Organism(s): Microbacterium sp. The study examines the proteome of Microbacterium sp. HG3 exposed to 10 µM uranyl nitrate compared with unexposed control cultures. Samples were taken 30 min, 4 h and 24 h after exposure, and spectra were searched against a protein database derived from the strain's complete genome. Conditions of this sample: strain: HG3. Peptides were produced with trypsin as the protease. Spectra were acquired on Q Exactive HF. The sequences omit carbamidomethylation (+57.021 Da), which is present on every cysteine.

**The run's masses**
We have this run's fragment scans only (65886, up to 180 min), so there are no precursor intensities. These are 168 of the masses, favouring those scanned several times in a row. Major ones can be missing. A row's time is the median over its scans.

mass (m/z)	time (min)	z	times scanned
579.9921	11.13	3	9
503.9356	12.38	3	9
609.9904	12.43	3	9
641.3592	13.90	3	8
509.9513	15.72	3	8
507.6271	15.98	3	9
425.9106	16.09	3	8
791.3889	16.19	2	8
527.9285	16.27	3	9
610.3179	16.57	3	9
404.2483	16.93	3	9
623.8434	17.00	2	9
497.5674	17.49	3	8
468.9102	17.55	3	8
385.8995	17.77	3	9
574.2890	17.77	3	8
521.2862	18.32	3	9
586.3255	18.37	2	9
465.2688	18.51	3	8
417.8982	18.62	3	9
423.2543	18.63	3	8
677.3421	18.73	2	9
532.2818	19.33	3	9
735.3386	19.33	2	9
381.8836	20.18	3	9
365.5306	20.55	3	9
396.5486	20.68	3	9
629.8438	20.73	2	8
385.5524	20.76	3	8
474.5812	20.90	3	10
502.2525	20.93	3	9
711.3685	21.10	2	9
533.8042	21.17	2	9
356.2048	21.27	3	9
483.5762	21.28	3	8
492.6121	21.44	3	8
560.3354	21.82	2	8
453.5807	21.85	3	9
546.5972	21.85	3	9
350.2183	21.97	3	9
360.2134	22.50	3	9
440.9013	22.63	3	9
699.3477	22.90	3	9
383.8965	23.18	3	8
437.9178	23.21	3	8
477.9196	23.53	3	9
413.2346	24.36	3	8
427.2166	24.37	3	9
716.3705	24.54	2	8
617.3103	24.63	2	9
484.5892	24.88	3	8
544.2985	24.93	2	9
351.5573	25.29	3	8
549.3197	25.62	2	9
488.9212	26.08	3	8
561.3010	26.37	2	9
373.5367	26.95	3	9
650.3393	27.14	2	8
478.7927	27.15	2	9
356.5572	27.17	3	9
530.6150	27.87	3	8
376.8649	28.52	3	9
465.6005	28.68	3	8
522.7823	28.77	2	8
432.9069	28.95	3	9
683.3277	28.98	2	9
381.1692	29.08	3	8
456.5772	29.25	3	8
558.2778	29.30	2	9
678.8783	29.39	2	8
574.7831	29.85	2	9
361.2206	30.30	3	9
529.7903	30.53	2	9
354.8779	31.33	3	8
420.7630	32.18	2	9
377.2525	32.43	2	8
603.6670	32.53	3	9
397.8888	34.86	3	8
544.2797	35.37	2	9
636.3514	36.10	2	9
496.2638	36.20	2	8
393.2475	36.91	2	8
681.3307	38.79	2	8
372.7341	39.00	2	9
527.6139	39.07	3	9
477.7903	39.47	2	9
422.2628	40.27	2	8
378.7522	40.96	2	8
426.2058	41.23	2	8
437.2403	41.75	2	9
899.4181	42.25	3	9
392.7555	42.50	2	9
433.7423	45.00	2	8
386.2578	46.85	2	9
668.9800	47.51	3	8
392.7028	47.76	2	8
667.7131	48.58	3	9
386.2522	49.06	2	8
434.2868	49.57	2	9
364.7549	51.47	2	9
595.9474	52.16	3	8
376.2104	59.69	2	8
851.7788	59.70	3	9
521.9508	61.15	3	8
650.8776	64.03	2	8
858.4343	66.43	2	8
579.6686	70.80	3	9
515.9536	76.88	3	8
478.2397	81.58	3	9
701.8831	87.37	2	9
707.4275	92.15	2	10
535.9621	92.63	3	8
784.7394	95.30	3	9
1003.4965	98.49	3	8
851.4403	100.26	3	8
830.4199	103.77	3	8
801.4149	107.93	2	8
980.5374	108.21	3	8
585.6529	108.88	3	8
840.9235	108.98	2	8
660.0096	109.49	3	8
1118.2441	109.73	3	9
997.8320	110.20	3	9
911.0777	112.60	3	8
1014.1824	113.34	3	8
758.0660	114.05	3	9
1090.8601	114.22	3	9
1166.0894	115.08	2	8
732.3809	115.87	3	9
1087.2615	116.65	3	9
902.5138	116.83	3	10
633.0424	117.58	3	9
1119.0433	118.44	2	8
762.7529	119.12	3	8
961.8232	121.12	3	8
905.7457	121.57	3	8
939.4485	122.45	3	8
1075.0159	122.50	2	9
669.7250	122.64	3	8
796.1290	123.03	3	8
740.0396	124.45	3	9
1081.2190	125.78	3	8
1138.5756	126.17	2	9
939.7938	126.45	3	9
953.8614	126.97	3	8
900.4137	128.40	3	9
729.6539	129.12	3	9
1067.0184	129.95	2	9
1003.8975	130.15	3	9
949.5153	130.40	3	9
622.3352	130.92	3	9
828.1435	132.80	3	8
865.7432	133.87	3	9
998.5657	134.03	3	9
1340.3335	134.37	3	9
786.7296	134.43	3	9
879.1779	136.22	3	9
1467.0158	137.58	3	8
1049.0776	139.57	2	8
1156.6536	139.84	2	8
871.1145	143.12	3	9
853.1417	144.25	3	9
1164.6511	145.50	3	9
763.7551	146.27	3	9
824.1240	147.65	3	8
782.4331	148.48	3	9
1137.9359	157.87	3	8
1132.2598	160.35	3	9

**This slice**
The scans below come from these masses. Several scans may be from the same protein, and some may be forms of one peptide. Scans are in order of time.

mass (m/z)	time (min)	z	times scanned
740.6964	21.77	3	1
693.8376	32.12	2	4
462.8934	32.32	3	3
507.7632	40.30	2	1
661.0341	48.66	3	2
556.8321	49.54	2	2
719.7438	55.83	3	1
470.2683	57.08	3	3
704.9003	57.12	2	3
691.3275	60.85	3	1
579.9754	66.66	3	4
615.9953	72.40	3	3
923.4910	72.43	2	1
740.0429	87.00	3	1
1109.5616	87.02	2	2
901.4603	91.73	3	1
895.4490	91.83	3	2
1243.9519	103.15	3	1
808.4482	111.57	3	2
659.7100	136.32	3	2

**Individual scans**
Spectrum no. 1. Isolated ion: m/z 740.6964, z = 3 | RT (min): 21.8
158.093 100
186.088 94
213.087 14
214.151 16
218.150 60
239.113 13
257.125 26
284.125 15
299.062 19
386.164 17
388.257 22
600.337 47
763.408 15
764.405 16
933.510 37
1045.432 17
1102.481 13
Annotation: y2 (218.150) | y4 (388.257) | y6 (600.337) | y7 (763.408) | y9 (933.510) | b2 (186.088) | b3 (257.125) | b4 (386.164) | b9 (1045.432) | b3-H2O (239.113) | a2 (158.093) | int. PD (213.087) | int. PDA (284.125)
Peptide call: NAAEVCREDGGKGLYPDAVAK
Confidence: 90%
Alternative assignments: none in contention

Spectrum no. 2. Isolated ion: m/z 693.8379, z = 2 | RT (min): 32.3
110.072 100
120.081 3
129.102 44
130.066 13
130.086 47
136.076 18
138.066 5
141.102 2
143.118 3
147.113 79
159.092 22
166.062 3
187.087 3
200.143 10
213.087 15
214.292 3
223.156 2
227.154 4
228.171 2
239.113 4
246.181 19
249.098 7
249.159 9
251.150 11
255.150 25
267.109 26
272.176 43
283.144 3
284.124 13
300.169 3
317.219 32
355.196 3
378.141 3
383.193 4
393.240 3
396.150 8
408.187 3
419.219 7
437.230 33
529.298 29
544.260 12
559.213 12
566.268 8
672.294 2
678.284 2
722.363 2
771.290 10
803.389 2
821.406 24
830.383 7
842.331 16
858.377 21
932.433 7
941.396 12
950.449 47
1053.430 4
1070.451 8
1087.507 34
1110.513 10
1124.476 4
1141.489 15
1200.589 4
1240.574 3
Annotation: y1 (147.113) | y2 (246.181) | y3 (317.219) | y5 (529.298) | y7 (821.406) | y8 (950.449) | y9 (1087.507) | y9++ (544.260) | y10 (1200.589) | b2 (300.169) | b3 (437.230) | b4 (566.268) | b6 (858.377) | b8 (1070.451) | b9 (1141.489) | b10 (1240.574) | y1-H2O (129.102) | y1-NH3 (130.086) | y2-H2O (228.171) | y7-H2O (803.389) | y8-H2O (932.433) | b3-H2O (419.219) | a2 (272.176) | a6 (830.383) | int. PD (213.087) | int. LH-CO (223.156) | int. HE-CO (239.113) | int. HE-H2O (249.098) | int. LH (251.150) | int. HE (267.109) | int. PDA (284.124) | int. HEE-H2O (378.141) | int. PDAV (383.193) | int. HEE (396.150) | int. HEEY (559.213) | immonium H (110.072) | immonium Y (136.076) | immonium W (159.092)
Peptide call: WLHEEYPDAVK
Confidence: 99%
Alternative assignments: none in contention

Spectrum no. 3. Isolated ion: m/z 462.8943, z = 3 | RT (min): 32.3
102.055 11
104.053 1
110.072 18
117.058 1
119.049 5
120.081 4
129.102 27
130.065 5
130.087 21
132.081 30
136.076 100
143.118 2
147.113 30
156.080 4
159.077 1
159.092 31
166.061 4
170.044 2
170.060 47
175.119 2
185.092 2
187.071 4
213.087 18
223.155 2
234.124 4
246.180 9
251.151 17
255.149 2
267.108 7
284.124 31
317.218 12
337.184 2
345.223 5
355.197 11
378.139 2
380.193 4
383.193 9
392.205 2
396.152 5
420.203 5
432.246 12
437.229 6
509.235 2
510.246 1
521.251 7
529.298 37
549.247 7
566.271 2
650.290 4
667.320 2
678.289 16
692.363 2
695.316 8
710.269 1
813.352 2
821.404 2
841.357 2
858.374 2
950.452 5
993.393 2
The same neutral mass as scan 2, in a different charge state and at about the same time. The peaks in common include scan 2's b4, b6, y1, y2, y3, y5, y7 and y8.
Annotation: y1 (147.113) | y2 (246.180) | y3 (317.218) | y4 (432.246) | y5 (529.298) | y6 (692.363) | y7 (821.404) | y8 (950.452) | b3 (437.229) | b4 (566.271) | b5 (695.316) | b6 (858.374) | y1-H2O (129.102) | y1-NH3 (130.087) | a5 (667.320) | int. DA-CO (159.077) | int. PD-CO (185.092) | int. DA (187.071) | int. PD (213.087) | int. LH-CO (223.155) | int. LH (251.151) | int. HE (267.108) | int. PDA (284.124) | int. HEE-H2O (378.139) | int. LHE (380.193) | int. PDAV (383.193) | int. HEE (396.152) | int. LHEE (509.235) | immonium E (102.055) | immonium H (110.072) | immonium Y (136.076) | immonium W (159.092)
Peptide call: WLHEEYPDAVK
Confidence: 99%
Alternative assignments: none in contention

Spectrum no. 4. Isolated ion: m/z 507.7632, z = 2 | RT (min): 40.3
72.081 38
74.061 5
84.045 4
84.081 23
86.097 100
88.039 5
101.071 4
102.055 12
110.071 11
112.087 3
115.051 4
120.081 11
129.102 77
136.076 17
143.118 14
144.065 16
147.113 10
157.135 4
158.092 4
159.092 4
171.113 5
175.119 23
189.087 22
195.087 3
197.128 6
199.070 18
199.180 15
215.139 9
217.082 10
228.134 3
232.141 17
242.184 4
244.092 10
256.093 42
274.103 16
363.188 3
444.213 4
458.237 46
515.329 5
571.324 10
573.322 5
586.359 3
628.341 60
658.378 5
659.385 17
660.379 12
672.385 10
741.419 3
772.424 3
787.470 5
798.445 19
Annotation: y1 (175.119) | y2 (232.141) | y4 (458.237) | y5 (571.324) | y6 (628.341) | y7 (741.419) | y8 (798.445) | b2 (217.082) | b3 (274.103) | b5 (444.213) | y1-NH3 (158.092) | b2-H2O (199.070) | b3-H2O (256.093) | a1 (88.039) | a2 (189.087) | int. GL-CO (143.118) | int. GL (171.113) | int. GLG (228.134) | immonium T (74.061) | immonium E-H2O (84.045) | immonium L/I (86.097) | immonium E (102.055) | immonium R-NH3 (112.087)
Peptide call: DTGLGLPEGR
Confidence: 99%
Alternative assignments: none in contention
From: histidine kinase (F6W70_06040, A0AAD3X433, Microbacterium maritypicum)

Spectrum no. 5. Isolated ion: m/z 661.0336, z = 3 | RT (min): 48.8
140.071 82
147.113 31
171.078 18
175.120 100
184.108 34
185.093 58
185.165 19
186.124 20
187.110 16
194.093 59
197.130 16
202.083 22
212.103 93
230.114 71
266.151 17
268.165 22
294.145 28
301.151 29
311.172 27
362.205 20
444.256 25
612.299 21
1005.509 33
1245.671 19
Annotation: -
Peptide call: no confident match

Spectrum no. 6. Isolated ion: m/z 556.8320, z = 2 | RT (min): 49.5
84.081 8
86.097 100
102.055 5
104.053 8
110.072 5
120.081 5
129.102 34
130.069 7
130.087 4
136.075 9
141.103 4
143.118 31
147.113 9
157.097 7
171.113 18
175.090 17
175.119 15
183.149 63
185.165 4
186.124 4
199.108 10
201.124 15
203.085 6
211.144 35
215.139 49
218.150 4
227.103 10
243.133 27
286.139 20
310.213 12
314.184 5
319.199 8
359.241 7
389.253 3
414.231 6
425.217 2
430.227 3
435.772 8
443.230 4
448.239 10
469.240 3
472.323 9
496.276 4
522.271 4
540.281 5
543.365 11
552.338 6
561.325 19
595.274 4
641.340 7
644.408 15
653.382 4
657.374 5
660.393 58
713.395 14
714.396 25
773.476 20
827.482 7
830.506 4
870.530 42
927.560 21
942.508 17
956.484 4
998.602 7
Annotation: y1 (147.113) | y2 (218.150) | y3 (319.199) | y4 (448.239) | y5 (561.325) | y6 (660.393) | y7 (773.476) | y8 (870.530) | y8++ (435.772) | b2 (243.133) | b5 (552.338) | y1-H2O (129.102) | y1-NH3 (130.087) | y2-NH3 (201.124) | y4-H2O (430.227) | a2 (215.139) | int. PI-CO (183.149) | int. EP-CO (199.108) | int. PI (211.144) | int. EP (227.103) | int. PIV (310.213) | immonium K-NH3 (84.081) | immonium L/I (86.097) | immonium E (102.055)
Peptide call: IEPIVLETAK
Confidence: 99%
Alternative assignments: none in contention
Apparently also in the isolation window: MAPEGGKAPSVTALLAR/3 at m/z 556.97, with y1 (175.119) | b2 (203.085) | y3 (359.241) | y4 (472.323) | y5 (543.365) | y6 (644.408) | y8 (830.506) | y9 (927.560) | y10 (998.602)

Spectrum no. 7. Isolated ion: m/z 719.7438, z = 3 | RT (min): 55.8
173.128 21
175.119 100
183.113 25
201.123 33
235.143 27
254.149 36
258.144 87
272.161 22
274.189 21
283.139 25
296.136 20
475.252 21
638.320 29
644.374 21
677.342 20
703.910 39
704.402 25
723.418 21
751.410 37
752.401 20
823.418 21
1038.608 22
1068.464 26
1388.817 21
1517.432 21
Annotation: y1 (175.119) | y5 (644.374) | y13++ (703.910) | b2 (201.123) | b3 (272.161) | b7 (638.320) | b8 (751.410) | y13-H2O (1388.817) | b2-H2O (183.113) | b3-H2O (254.149) | a2 (173.128) | a8 (723.418) | int. TGH (296.136)
Peptide call: LSAATGHLPAPVAVIDREALR
Confidence: 90%
Alternative assignments: none in contention
From: Alanine racemase (PWF71_11400, A0AAJ5SHI1, Microbacterium maritypicum)

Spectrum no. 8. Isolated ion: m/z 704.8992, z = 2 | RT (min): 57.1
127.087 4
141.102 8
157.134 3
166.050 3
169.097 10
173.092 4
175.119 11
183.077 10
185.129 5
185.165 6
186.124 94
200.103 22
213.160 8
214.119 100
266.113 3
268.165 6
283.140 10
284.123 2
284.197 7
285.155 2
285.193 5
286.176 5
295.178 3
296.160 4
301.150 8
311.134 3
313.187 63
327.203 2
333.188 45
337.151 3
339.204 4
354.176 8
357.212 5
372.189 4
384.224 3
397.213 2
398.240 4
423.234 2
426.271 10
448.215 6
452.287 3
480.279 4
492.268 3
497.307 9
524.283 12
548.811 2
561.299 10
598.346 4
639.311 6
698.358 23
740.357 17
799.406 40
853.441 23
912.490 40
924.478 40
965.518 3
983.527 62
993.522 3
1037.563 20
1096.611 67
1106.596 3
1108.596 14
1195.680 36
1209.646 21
Annotation: y1 (175.119) | y3 (333.188) | y4 (448.215) | y5 (561.299) | y6 (698.358) | y7 (799.406) | y8 (912.490) | y9 (983.527) | y9++ (492.268) | y10 (1096.611) | y10++ (548.811) | y11 (1195.680) | y11++ (598.346) | b2 (214.119) | b3 (313.187) | b4 (426.271) | b5 (497.307) | y9-H2O (965.518) | b3-H2O (295.178) | b3-NH3 (296.160) | b5-NH3 (480.279) | a2 (186.124) | a3 (285.193) | int. LA-CO (157.134) | int. LA (185.129) | int. VL-CO (185.165) | int. VL (213.160) | int. ALT-H2O (268.165) | int. VLA (284.197) | int. ALT (286.176) | int. ALTH (423.234)
Peptide call: NVVLALTHLDGTR
Confidence: 99%
Alternative assignments: none in contention
From: Proline--tRNA ligase (NMQ05_10590, A0ACD4B1R3, Microbacterium maritypicum)

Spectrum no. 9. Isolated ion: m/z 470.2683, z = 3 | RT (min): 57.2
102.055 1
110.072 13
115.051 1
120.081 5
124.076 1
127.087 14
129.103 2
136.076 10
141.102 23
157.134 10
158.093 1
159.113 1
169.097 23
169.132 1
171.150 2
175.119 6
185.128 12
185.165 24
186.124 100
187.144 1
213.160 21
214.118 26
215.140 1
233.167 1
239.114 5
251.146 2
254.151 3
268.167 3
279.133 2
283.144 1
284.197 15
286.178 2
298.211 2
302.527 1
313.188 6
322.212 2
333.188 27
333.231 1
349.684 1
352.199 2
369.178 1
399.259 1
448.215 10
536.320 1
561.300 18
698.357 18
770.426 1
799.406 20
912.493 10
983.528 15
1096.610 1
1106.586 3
The same neutral mass as scan 8, in a different charge state and at about the same time. The peaks in common include that scan's y3, y4, y5, y6, y7, y8, y9 and y10.
Annotation: y1 (175.119) | y3 (333.188) | y4 (448.215) | y5 (561.300) | y6 (698.357) | y6++ (349.684) | y7 (799.406) | y8 (912.493) | y9 (983.528) | y10 (1096.610) | b2 (214.118) | b3 (313.188) | y1-NH3 (158.093) | a2 (186.124) | int. LA-CO (157.134) | int. LA (185.128) | int. VL-CO (185.165) | int. LT-CO (187.144) | int. VL (213.160) | int. LT (215.140) | int. TH (239.114) | int. ALT-H2O (268.167) | int. VLA (284.197) | int. ALT (286.178) | int. LAL (298.211) | int. LTH (352.199) | int. LALT (399.259) | immonium H (110.072)
Peptide call: NVVLALTHLDGTR
Confidence: 99%
Alternative assignments: none in contention
From: Proline--tRNA ligase (NMQ05_10590, A0ACD4B1R3, Microbacterium maritypicum)

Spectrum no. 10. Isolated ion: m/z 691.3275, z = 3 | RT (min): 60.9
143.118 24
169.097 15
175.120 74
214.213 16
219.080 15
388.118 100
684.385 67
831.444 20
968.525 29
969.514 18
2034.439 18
Annotation: y1 (175.120) | y6 (684.385) | y7 (831.444) | y8 (968.525) | b3-H2O (388.118) | int. PA (169.097) | int. M(+15.99)A (219.080)
Peptide call: EEM(+15.99)AAAGAQEVHFPALMPR isolated at M+1
Confidence: 50%
Alternative assignments: EEM(+15.99)AAAGAQ(+0.98)EVHFPALMPR (prob. 10%); other (prob. 40%)
Deamidation and a 13C precursor both add about 1 Da.
From: Proline--tRNA ligase (NMQ05_10590, A0ACD4B1R3, Microbacterium maritypicum), if the peptide is right

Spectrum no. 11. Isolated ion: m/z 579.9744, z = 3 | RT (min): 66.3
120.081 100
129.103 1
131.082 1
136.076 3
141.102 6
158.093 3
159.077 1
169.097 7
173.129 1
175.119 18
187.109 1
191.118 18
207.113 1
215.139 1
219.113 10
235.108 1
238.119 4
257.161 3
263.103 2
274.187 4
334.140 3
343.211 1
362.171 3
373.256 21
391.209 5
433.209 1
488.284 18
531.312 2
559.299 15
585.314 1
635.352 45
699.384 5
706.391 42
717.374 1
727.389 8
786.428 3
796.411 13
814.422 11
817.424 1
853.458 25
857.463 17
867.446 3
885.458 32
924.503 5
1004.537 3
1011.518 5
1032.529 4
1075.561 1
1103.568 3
Annotation: y1 (175.119) | y2 (274.187) | y3 (373.256) | y4 (488.284) | y5 (635.352) | y6 (706.391) | y7 (853.458) | y8 (924.503) | b2 (235.108) | b3 (391.209) | b5 (559.299) | b7 (727.389) | b8 (814.422) | b9 (885.458) | b10 (1032.529) | b11 (1103.568) | y1-NH3 (158.093) | y2-NH3 (257.161) | y15-NH3++ (817.424) | b8-H2O (796.411) | b9-H2O (867.446) | a2 (207.113) | a8 (786.428) | a9 (857.463) | a10 (1004.537) | int. AS-CO (131.082) | int. PA-CO (141.102) | int. AS (159.077) | int. PA (169.097) | int. AF-CO (191.118) | int. AF (219.113) | int. FD (263.103) | int. AFD (334.140) | int. FDV (362.171) | int. AFDV (433.209) | immonium F (120.081)
Peptide call: SFRPAPASAFAFDVVR
Confidence: 99%
Alternative assignments: none in contention
From: Alanine racemase (PWF71_11400, A0AAJ5SHI1, Microbacterium maritypicum)

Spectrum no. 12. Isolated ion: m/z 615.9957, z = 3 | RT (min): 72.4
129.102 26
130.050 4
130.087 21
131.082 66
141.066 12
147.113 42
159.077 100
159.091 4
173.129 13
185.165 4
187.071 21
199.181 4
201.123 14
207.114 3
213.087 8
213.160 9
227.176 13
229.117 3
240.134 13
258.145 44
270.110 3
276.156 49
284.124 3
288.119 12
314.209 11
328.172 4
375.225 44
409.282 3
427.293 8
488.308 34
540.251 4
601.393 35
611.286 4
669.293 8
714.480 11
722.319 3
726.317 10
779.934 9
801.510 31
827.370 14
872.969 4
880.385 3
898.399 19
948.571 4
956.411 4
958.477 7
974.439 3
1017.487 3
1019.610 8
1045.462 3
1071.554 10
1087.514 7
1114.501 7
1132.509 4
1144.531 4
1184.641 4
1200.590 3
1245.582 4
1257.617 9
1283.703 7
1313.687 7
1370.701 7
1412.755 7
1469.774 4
Annotation: y1 (147.113) | y2 (276.156) | y3 (375.225) | y4 (488.308) | y5 (601.393) | y6 (714.480) | y7 (801.510) | y8 (948.571) | y9 (1019.610) | y14++ (779.934) | y16++ (872.969) | b2 (159.077) | b3 (288.119) | b8 (827.370) | b9 (898.399) | b10 (1045.462) | b11 (1132.509) | b12 (1245.582) | y1-H2O (129.102) | y1-NH3 (130.087) | y2-H2O (258.145) | b2-H2O (141.066) | b3-H2O (270.110) | b9-H2O (880.385) | b11-H2O (1114.501) | a2 (131.082) | int. SL-CO (173.129) | int. LV-CO (185.165) | int. GE (187.071) | int. LL-CO (199.181) | int. SL (201.123) | int. PD (213.087) | int. LV (213.160) | int. LL (227.176) | int. VE (229.117) | int. PDA (284.124) | int. SLL (314.209) | int. GNR (328.172) | int. SLLL (427.293)
Peptide call: TGEGNRPDAFSLLLVEK
Confidence: 99%
Alternative assignments: none in contention
From: Acyl-CoA dehydrogenase family protein (PWF71_02580, A0AAJ6APV2, Microbacterium maritypicum)

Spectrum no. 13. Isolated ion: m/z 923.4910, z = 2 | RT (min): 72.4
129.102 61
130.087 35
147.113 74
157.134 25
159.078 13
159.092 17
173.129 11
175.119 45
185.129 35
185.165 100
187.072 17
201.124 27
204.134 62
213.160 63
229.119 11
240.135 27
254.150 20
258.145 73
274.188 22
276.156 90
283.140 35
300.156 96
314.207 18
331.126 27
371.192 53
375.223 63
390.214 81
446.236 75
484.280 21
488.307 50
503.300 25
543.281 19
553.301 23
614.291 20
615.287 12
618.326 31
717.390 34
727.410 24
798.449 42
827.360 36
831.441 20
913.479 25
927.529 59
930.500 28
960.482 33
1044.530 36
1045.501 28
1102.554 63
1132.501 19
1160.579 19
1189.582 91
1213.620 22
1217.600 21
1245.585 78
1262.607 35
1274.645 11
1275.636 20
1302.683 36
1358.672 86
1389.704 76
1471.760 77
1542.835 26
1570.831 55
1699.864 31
The same neutral mass as scan 12, in a different charge state and at about the same time. Recurring here: that scan's b2, b8, b11, b12, y1, y2, y3 and y4.
Annotation: y1 (147.113) | y2 (276.156) | y3 (375.223) | y4 (488.307) | b2 (159.078) | b6 (615.287) | b8 (827.360) | b11 (1132.501) | b12 (1245.585) | b13 (1358.672) | b14 (1471.760) | b15 (1570.831) | b16 (1699.864) | y1-H2O (129.102) | y1-NH3 (130.087) | y2-H2O (258.145) | b12-H2O++ (614.291) | a15 (1542.835) | int. SLL (314.207)
Peptide call: TGEGNRPDAFSLLLVEK
Confidence: 99%
Alternative assignments: none in contention
From: Acyl-CoA dehydrogenase family protein (PWF71_02580, A0AAJ6APV2, Microbacterium maritypicum)
Apparently also in the isolation window: MLNGLHDVTDGTVTVNGDPITGIPSSR/3 at m/z 922.80, with y1 (175.119) | y4 (446.236) | y7 (717.390) | y9 (927.529) | y12 (1213.620)

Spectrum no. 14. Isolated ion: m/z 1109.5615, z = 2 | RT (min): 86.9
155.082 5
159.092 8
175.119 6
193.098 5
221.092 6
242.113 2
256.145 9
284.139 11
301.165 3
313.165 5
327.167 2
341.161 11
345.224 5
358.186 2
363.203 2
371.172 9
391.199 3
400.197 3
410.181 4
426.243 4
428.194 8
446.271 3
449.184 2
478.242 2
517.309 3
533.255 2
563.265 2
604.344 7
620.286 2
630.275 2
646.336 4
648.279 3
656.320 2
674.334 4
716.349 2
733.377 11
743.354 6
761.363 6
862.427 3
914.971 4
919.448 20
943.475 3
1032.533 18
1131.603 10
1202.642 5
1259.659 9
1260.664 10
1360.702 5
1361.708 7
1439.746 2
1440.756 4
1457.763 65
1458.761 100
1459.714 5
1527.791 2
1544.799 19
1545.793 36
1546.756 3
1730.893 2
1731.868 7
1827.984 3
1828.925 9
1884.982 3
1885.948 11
Annotation: y1 (175.119) | y3 (345.224) | y4 (446.271) | y5 (517.309) | y6 (604.344) | y7 (733.377) | y8 (862.427) | y9 (919.448) | y10 (1032.533) | y11 (1131.603) | y12 (1202.642) | y13 (1259.659) | y14 (1360.702) | y15 (1457.763) | y16 (1544.799) | y17 (1730.893) | b2 (221.092) | b4 (391.199) | b6 (674.334) | b7 (761.363) | y7-NH3 (716.349) | y15-H2O (1439.746) | b6-H2O (656.320) | b7-H2O (743.354) | a2 (193.098) | a4 (363.203) | a6 (646.336) | int. GP (155.082) | int. PW-CO (256.145) | int. PW (284.139) | int. PTGA (327.167) | int. GPW (341.161) | int. PWS (371.172) | int. GPWS (428.194) | immonium W (159.092) | y13 13C (1260.664) | y14 13C (1361.708) | y15 13C (1458.761)
Peptide call: GYIGPWSPTGAVLGEESATGIR
Confidence: 99%
Alternative assignments: none in contention
From: Proline--tRNA ligase (NMQ05_10590, A0ACD4B1R3, Microbacterium maritypicum)

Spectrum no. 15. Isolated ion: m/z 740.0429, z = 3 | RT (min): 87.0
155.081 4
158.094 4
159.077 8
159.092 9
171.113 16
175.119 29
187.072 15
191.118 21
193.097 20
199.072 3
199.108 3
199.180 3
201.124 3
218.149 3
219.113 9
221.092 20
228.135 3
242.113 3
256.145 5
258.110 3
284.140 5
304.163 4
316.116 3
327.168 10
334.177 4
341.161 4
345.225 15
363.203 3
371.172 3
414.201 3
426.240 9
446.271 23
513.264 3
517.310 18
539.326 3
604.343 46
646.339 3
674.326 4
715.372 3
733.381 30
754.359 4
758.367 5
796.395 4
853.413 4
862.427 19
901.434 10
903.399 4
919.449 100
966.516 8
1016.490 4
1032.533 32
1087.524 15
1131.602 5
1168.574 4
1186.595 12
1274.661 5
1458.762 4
The same neutral mass as scan 14, at another charge and at about the same time. The peaks in common include that scan's y4, y5, y6, y7, y8, y9, y10 and y11.
Annotation: y1 (175.119) | y3 (345.225) | y4 (446.271) | y5 (517.310) | y6 (604.343) | y7 (733.381) | y8 (862.427) | y9 (919.449) | y10 (1032.533) | y11 (1131.602) | b2 (221.092) | b3 (334.177) | b6 (674.326) | b10 (1016.490) | b11 (1087.524) | b12 (1186.595) | y1-NH3 (158.094) | y7-H2O (715.372) | y9-H2O (901.434) | b12-H2O (1168.574) | a2 (193.097) | a6 (646.339) | int. GP (155.081) | int. TG (159.077) | int. IG (171.113) | int. GE (187.072) | int. PT (199.108) | int. GAV (228.135) | int. PW-CO (256.145) | int. PW (284.140) | int. GEE (316.116) | int. PTGA (327.168) | int. GPW (341.161) | int. PWS (371.172) | immonium W (159.092)
Peptide call: GYIGPWSPTGAVLGEESATGIR
Confidence: 99%
Alternative assignments: none in contention
From: Proline--tRNA ligase (NMQ05_10590, A0ACD4B1R3, Microbacterium maritypicum)

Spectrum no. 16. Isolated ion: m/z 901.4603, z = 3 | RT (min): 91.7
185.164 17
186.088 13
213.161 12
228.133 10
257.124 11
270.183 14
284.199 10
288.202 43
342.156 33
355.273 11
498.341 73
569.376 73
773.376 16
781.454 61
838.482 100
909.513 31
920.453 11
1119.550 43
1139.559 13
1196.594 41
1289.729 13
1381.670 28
Annotation: y2 (288.202) | y4 (498.341) | y5 (569.376) | y7 (781.454) | y8 (838.482) | y9 (909.513) | y11 (1139.559) | y12 (1196.594) | y14 (1381.670) | b2 (213.161) | b3 (270.183) | a2 (185.164) | int. GQ (186.088) | int. AGQ (257.124)
Peptide call: LVGLQM(+15.99)YDAQIAGQGDDAGPDAPLIR isolated at M+2
Confidence: 85%
Alternative assignments: other (prob. 15%)
From: Alanine racemase (PWF71_11400, A0AAJ5SHI1, Microbacterium maritypicum)

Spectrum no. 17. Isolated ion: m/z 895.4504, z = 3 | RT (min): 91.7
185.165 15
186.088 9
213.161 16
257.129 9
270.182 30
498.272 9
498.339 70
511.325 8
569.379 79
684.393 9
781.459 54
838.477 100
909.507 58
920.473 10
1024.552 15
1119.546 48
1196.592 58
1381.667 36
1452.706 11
Annotation: y4 (498.339) | y5 (569.379) | y6 (684.393) | y7 (781.459) | y8 (838.477) | y9 (909.507) | y10 (1024.552) | y12 (1196.592) | y14 (1381.667) | y15 (1452.706) | b2 (213.161) | b3 (270.182) | b5 (511.325) | b10 (1119.546) | a2 (185.165) | int. GQ (186.088)
Peptide call: LVGLQMYDAQIAGQGDDAGPDAPLIR
Confidence: 99%
Alternative assignments: none in contention
From: Alanine racemase (PWF71_11400, A0AAJ5SHI1, Microbacterium maritypicum)

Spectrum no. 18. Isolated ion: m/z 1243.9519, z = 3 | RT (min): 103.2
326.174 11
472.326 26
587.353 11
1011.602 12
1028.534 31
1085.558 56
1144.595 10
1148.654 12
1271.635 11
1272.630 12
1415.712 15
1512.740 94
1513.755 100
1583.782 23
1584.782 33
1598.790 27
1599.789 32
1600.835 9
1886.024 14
Annotation: y4 (472.326) | y5 (587.353) | y10 (1028.534) | y11 (1085.558) | y12 (1271.635) | y14 (1415.712) | y15 (1512.740) | y16 (1583.782) | b9 (1144.595) | b29++ (1513.755) | y12 13C (1272.630) | y16 13C (1584.782)
Peptide call: ILDPVEKYWAAQGGPVEQYAPGSWGPASADDLLAR isolated at M+2
Confidence: 45%
Alternative assignments: ILDPVEKYWAAEGGPVEQYAPGSWGPASADDLLAR isolated at M+1 (prob. 35%); other (prob. 20%)
Different peptides fit this precursor.

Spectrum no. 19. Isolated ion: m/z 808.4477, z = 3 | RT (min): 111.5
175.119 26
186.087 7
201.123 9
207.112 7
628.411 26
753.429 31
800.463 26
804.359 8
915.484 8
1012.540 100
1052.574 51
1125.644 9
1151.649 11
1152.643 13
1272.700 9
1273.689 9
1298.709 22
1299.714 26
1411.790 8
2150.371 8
Annotation: y1 (175.119) | y6 (628.411) | y8 (800.463) | y9 (915.484) | y10 (1012.540) | y11 (1125.644) | y12 (1272.700) | b7 (753.429) | b10 (1052.574) | b11 (1151.649) | b12 (1298.709) | b13 (1411.790) | b11 13C (1152.643) | b12 13C (1299.714)
Peptide call: ASRPDLLIADVFLPDGDGIALVR
Confidence: 90%
Alternative assignments: none in contention
From: Transcriptional regulatory protein (F6W70_06455, A0AAD3ZZX8, Microbacterium maritypicum)

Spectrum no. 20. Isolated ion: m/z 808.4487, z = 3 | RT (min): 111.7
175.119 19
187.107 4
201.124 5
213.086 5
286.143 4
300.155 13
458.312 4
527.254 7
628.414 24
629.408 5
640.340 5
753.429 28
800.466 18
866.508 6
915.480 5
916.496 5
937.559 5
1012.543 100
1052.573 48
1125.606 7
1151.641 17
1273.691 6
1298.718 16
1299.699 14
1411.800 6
Same precursor as scan 19 and at about the same time. The peaks in common include scan 19's b11, b12, b13, y1, y6, y8, y9 and y10.
Annotation: y1 (175.119) | y4 (458.312) | y6 (628.414) | y8 (800.466) | y9 (915.480) | y10 (1012.543) | y11 (1125.606) | b5 (527.254) | b6 (640.340) | b7 (753.429) | b8 (866.508) | b9 (937.559) | b10 (1052.573) | b11 (1151.641) | b12 (1298.718) | b13 (1411.800) | int. PD (213.086) | int. IAD (300.155)
Peptide call: ASRPDLLIADVFLPDGDGIALVR
Confidence: 99%
Alternative assignments: none in contention
From: Transcriptional regulatory protein (F6W70_06455, A0AAD3ZZX8, Microbacterium maritypicum)

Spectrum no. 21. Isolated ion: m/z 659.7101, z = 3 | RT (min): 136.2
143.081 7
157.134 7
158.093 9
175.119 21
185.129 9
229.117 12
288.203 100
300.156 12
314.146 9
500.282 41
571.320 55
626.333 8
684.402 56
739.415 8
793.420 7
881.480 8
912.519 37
Annotation: y1 (175.119) | y2 (288.203) | y4 (500.282) | y5 (571.320) | y6 (684.402) | y8 (912.519) | b3 (314.146) | b6 (626.333) | b7 (739.415) | b9 (881.480) | b8-NH3 (793.420) | a2 (158.093) | int. AA (143.081) | int. AL-CO (157.134) | int. AL (185.129) | int. LD (229.117) | int. ALD (300.156)
Peptide call: NAQLQALAAALDILAPDLR
Confidence: 99%
Alternative assignments: none in contention

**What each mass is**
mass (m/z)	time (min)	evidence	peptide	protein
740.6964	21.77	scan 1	NAAEVCREDGGKGLYPDAVAK	-
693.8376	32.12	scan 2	WLHEEYPDAVK	-
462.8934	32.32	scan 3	WLHEEYPDAVK	-
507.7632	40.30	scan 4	DTGLGLPEGR	histidine kinase (A0AAD3X433)
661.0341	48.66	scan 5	no label	-
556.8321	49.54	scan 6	IEPIVLETAK	-
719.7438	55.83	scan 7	LSAATGHLPAPVAVIDREALR	Alanine racemase (A0AAJ5SHI1)
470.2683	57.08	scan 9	NVVLALTHLDGTR	Proline--tRNA ligase (A0ACD4B1R3)
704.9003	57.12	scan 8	NVVLALTHLDGTR	Proline--tRNA ligase (A0ACD4B1R3)
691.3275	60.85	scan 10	EEM(+15.99)AAAGAQEVHFPALMPR isolated at M+1 (only a guess)	Proline--tRNA ligase (A0ACD4B1R3), if the peptide is right
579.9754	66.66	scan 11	SFRPAPASAFAFDVVR	Alanine racemase (A0AAJ5SHI1)
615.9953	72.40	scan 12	TGEGNRPDAFSLLLVEK	Acyl-CoA dehydrogenase family protein (A0AAJ6APV2)
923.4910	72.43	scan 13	TGEGNRPDAFSLLLVEK	Acyl-CoA dehydrogenase family protein (A0AAJ6APV2)
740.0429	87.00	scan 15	GYIGPWSPTGAVLGEESATGIR	Proline--tRNA ligase (A0ACD4B1R3)
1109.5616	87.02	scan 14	GYIGPWSPTGAVLGEESATGIR	Proline--tRNA ligase (A0ACD4B1R3)
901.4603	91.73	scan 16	LVGLQM(+15.99)YDAQIAGQGDDAGPDAPLIR isolated at M+2	Alanine racemase (A0AAJ5SHI1)
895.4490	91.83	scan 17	LVGLQMYDAQIAGQGDDAGPDAPLIR	Alanine racemase (A0AAJ5SHI1)
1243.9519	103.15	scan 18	ILDPVEKYWAAQGGPVEQYAPGSWGPASADDLLAR isolated at M+2 (only a guess)	-
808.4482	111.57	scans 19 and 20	ASRPDLLIADVFLPDGDGIALVR	Transcriptional regulatory protein (A0AAD3ZZX8)
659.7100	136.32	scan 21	NAQLQALAAALDILAPDLR	-

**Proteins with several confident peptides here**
- Scans 7, 11, 16 and 17: 3 peptides of Alanine racemase (PWF71_11400, A0AAJ5SHI1, Microbacterium maritypicum). These scans cover residues 31-51, 205-230 and 297-312 of its 415 residues.
- Scans 8, 9, 14 and 15: 2 peptides of Proline--tRNA ligase (NMQ05_10590, A0ACD4B1R3, Microbacterium maritypicum). These scans cover residues 287-299 and 343-364 of its 585 residues. Scan 10 may belong here too.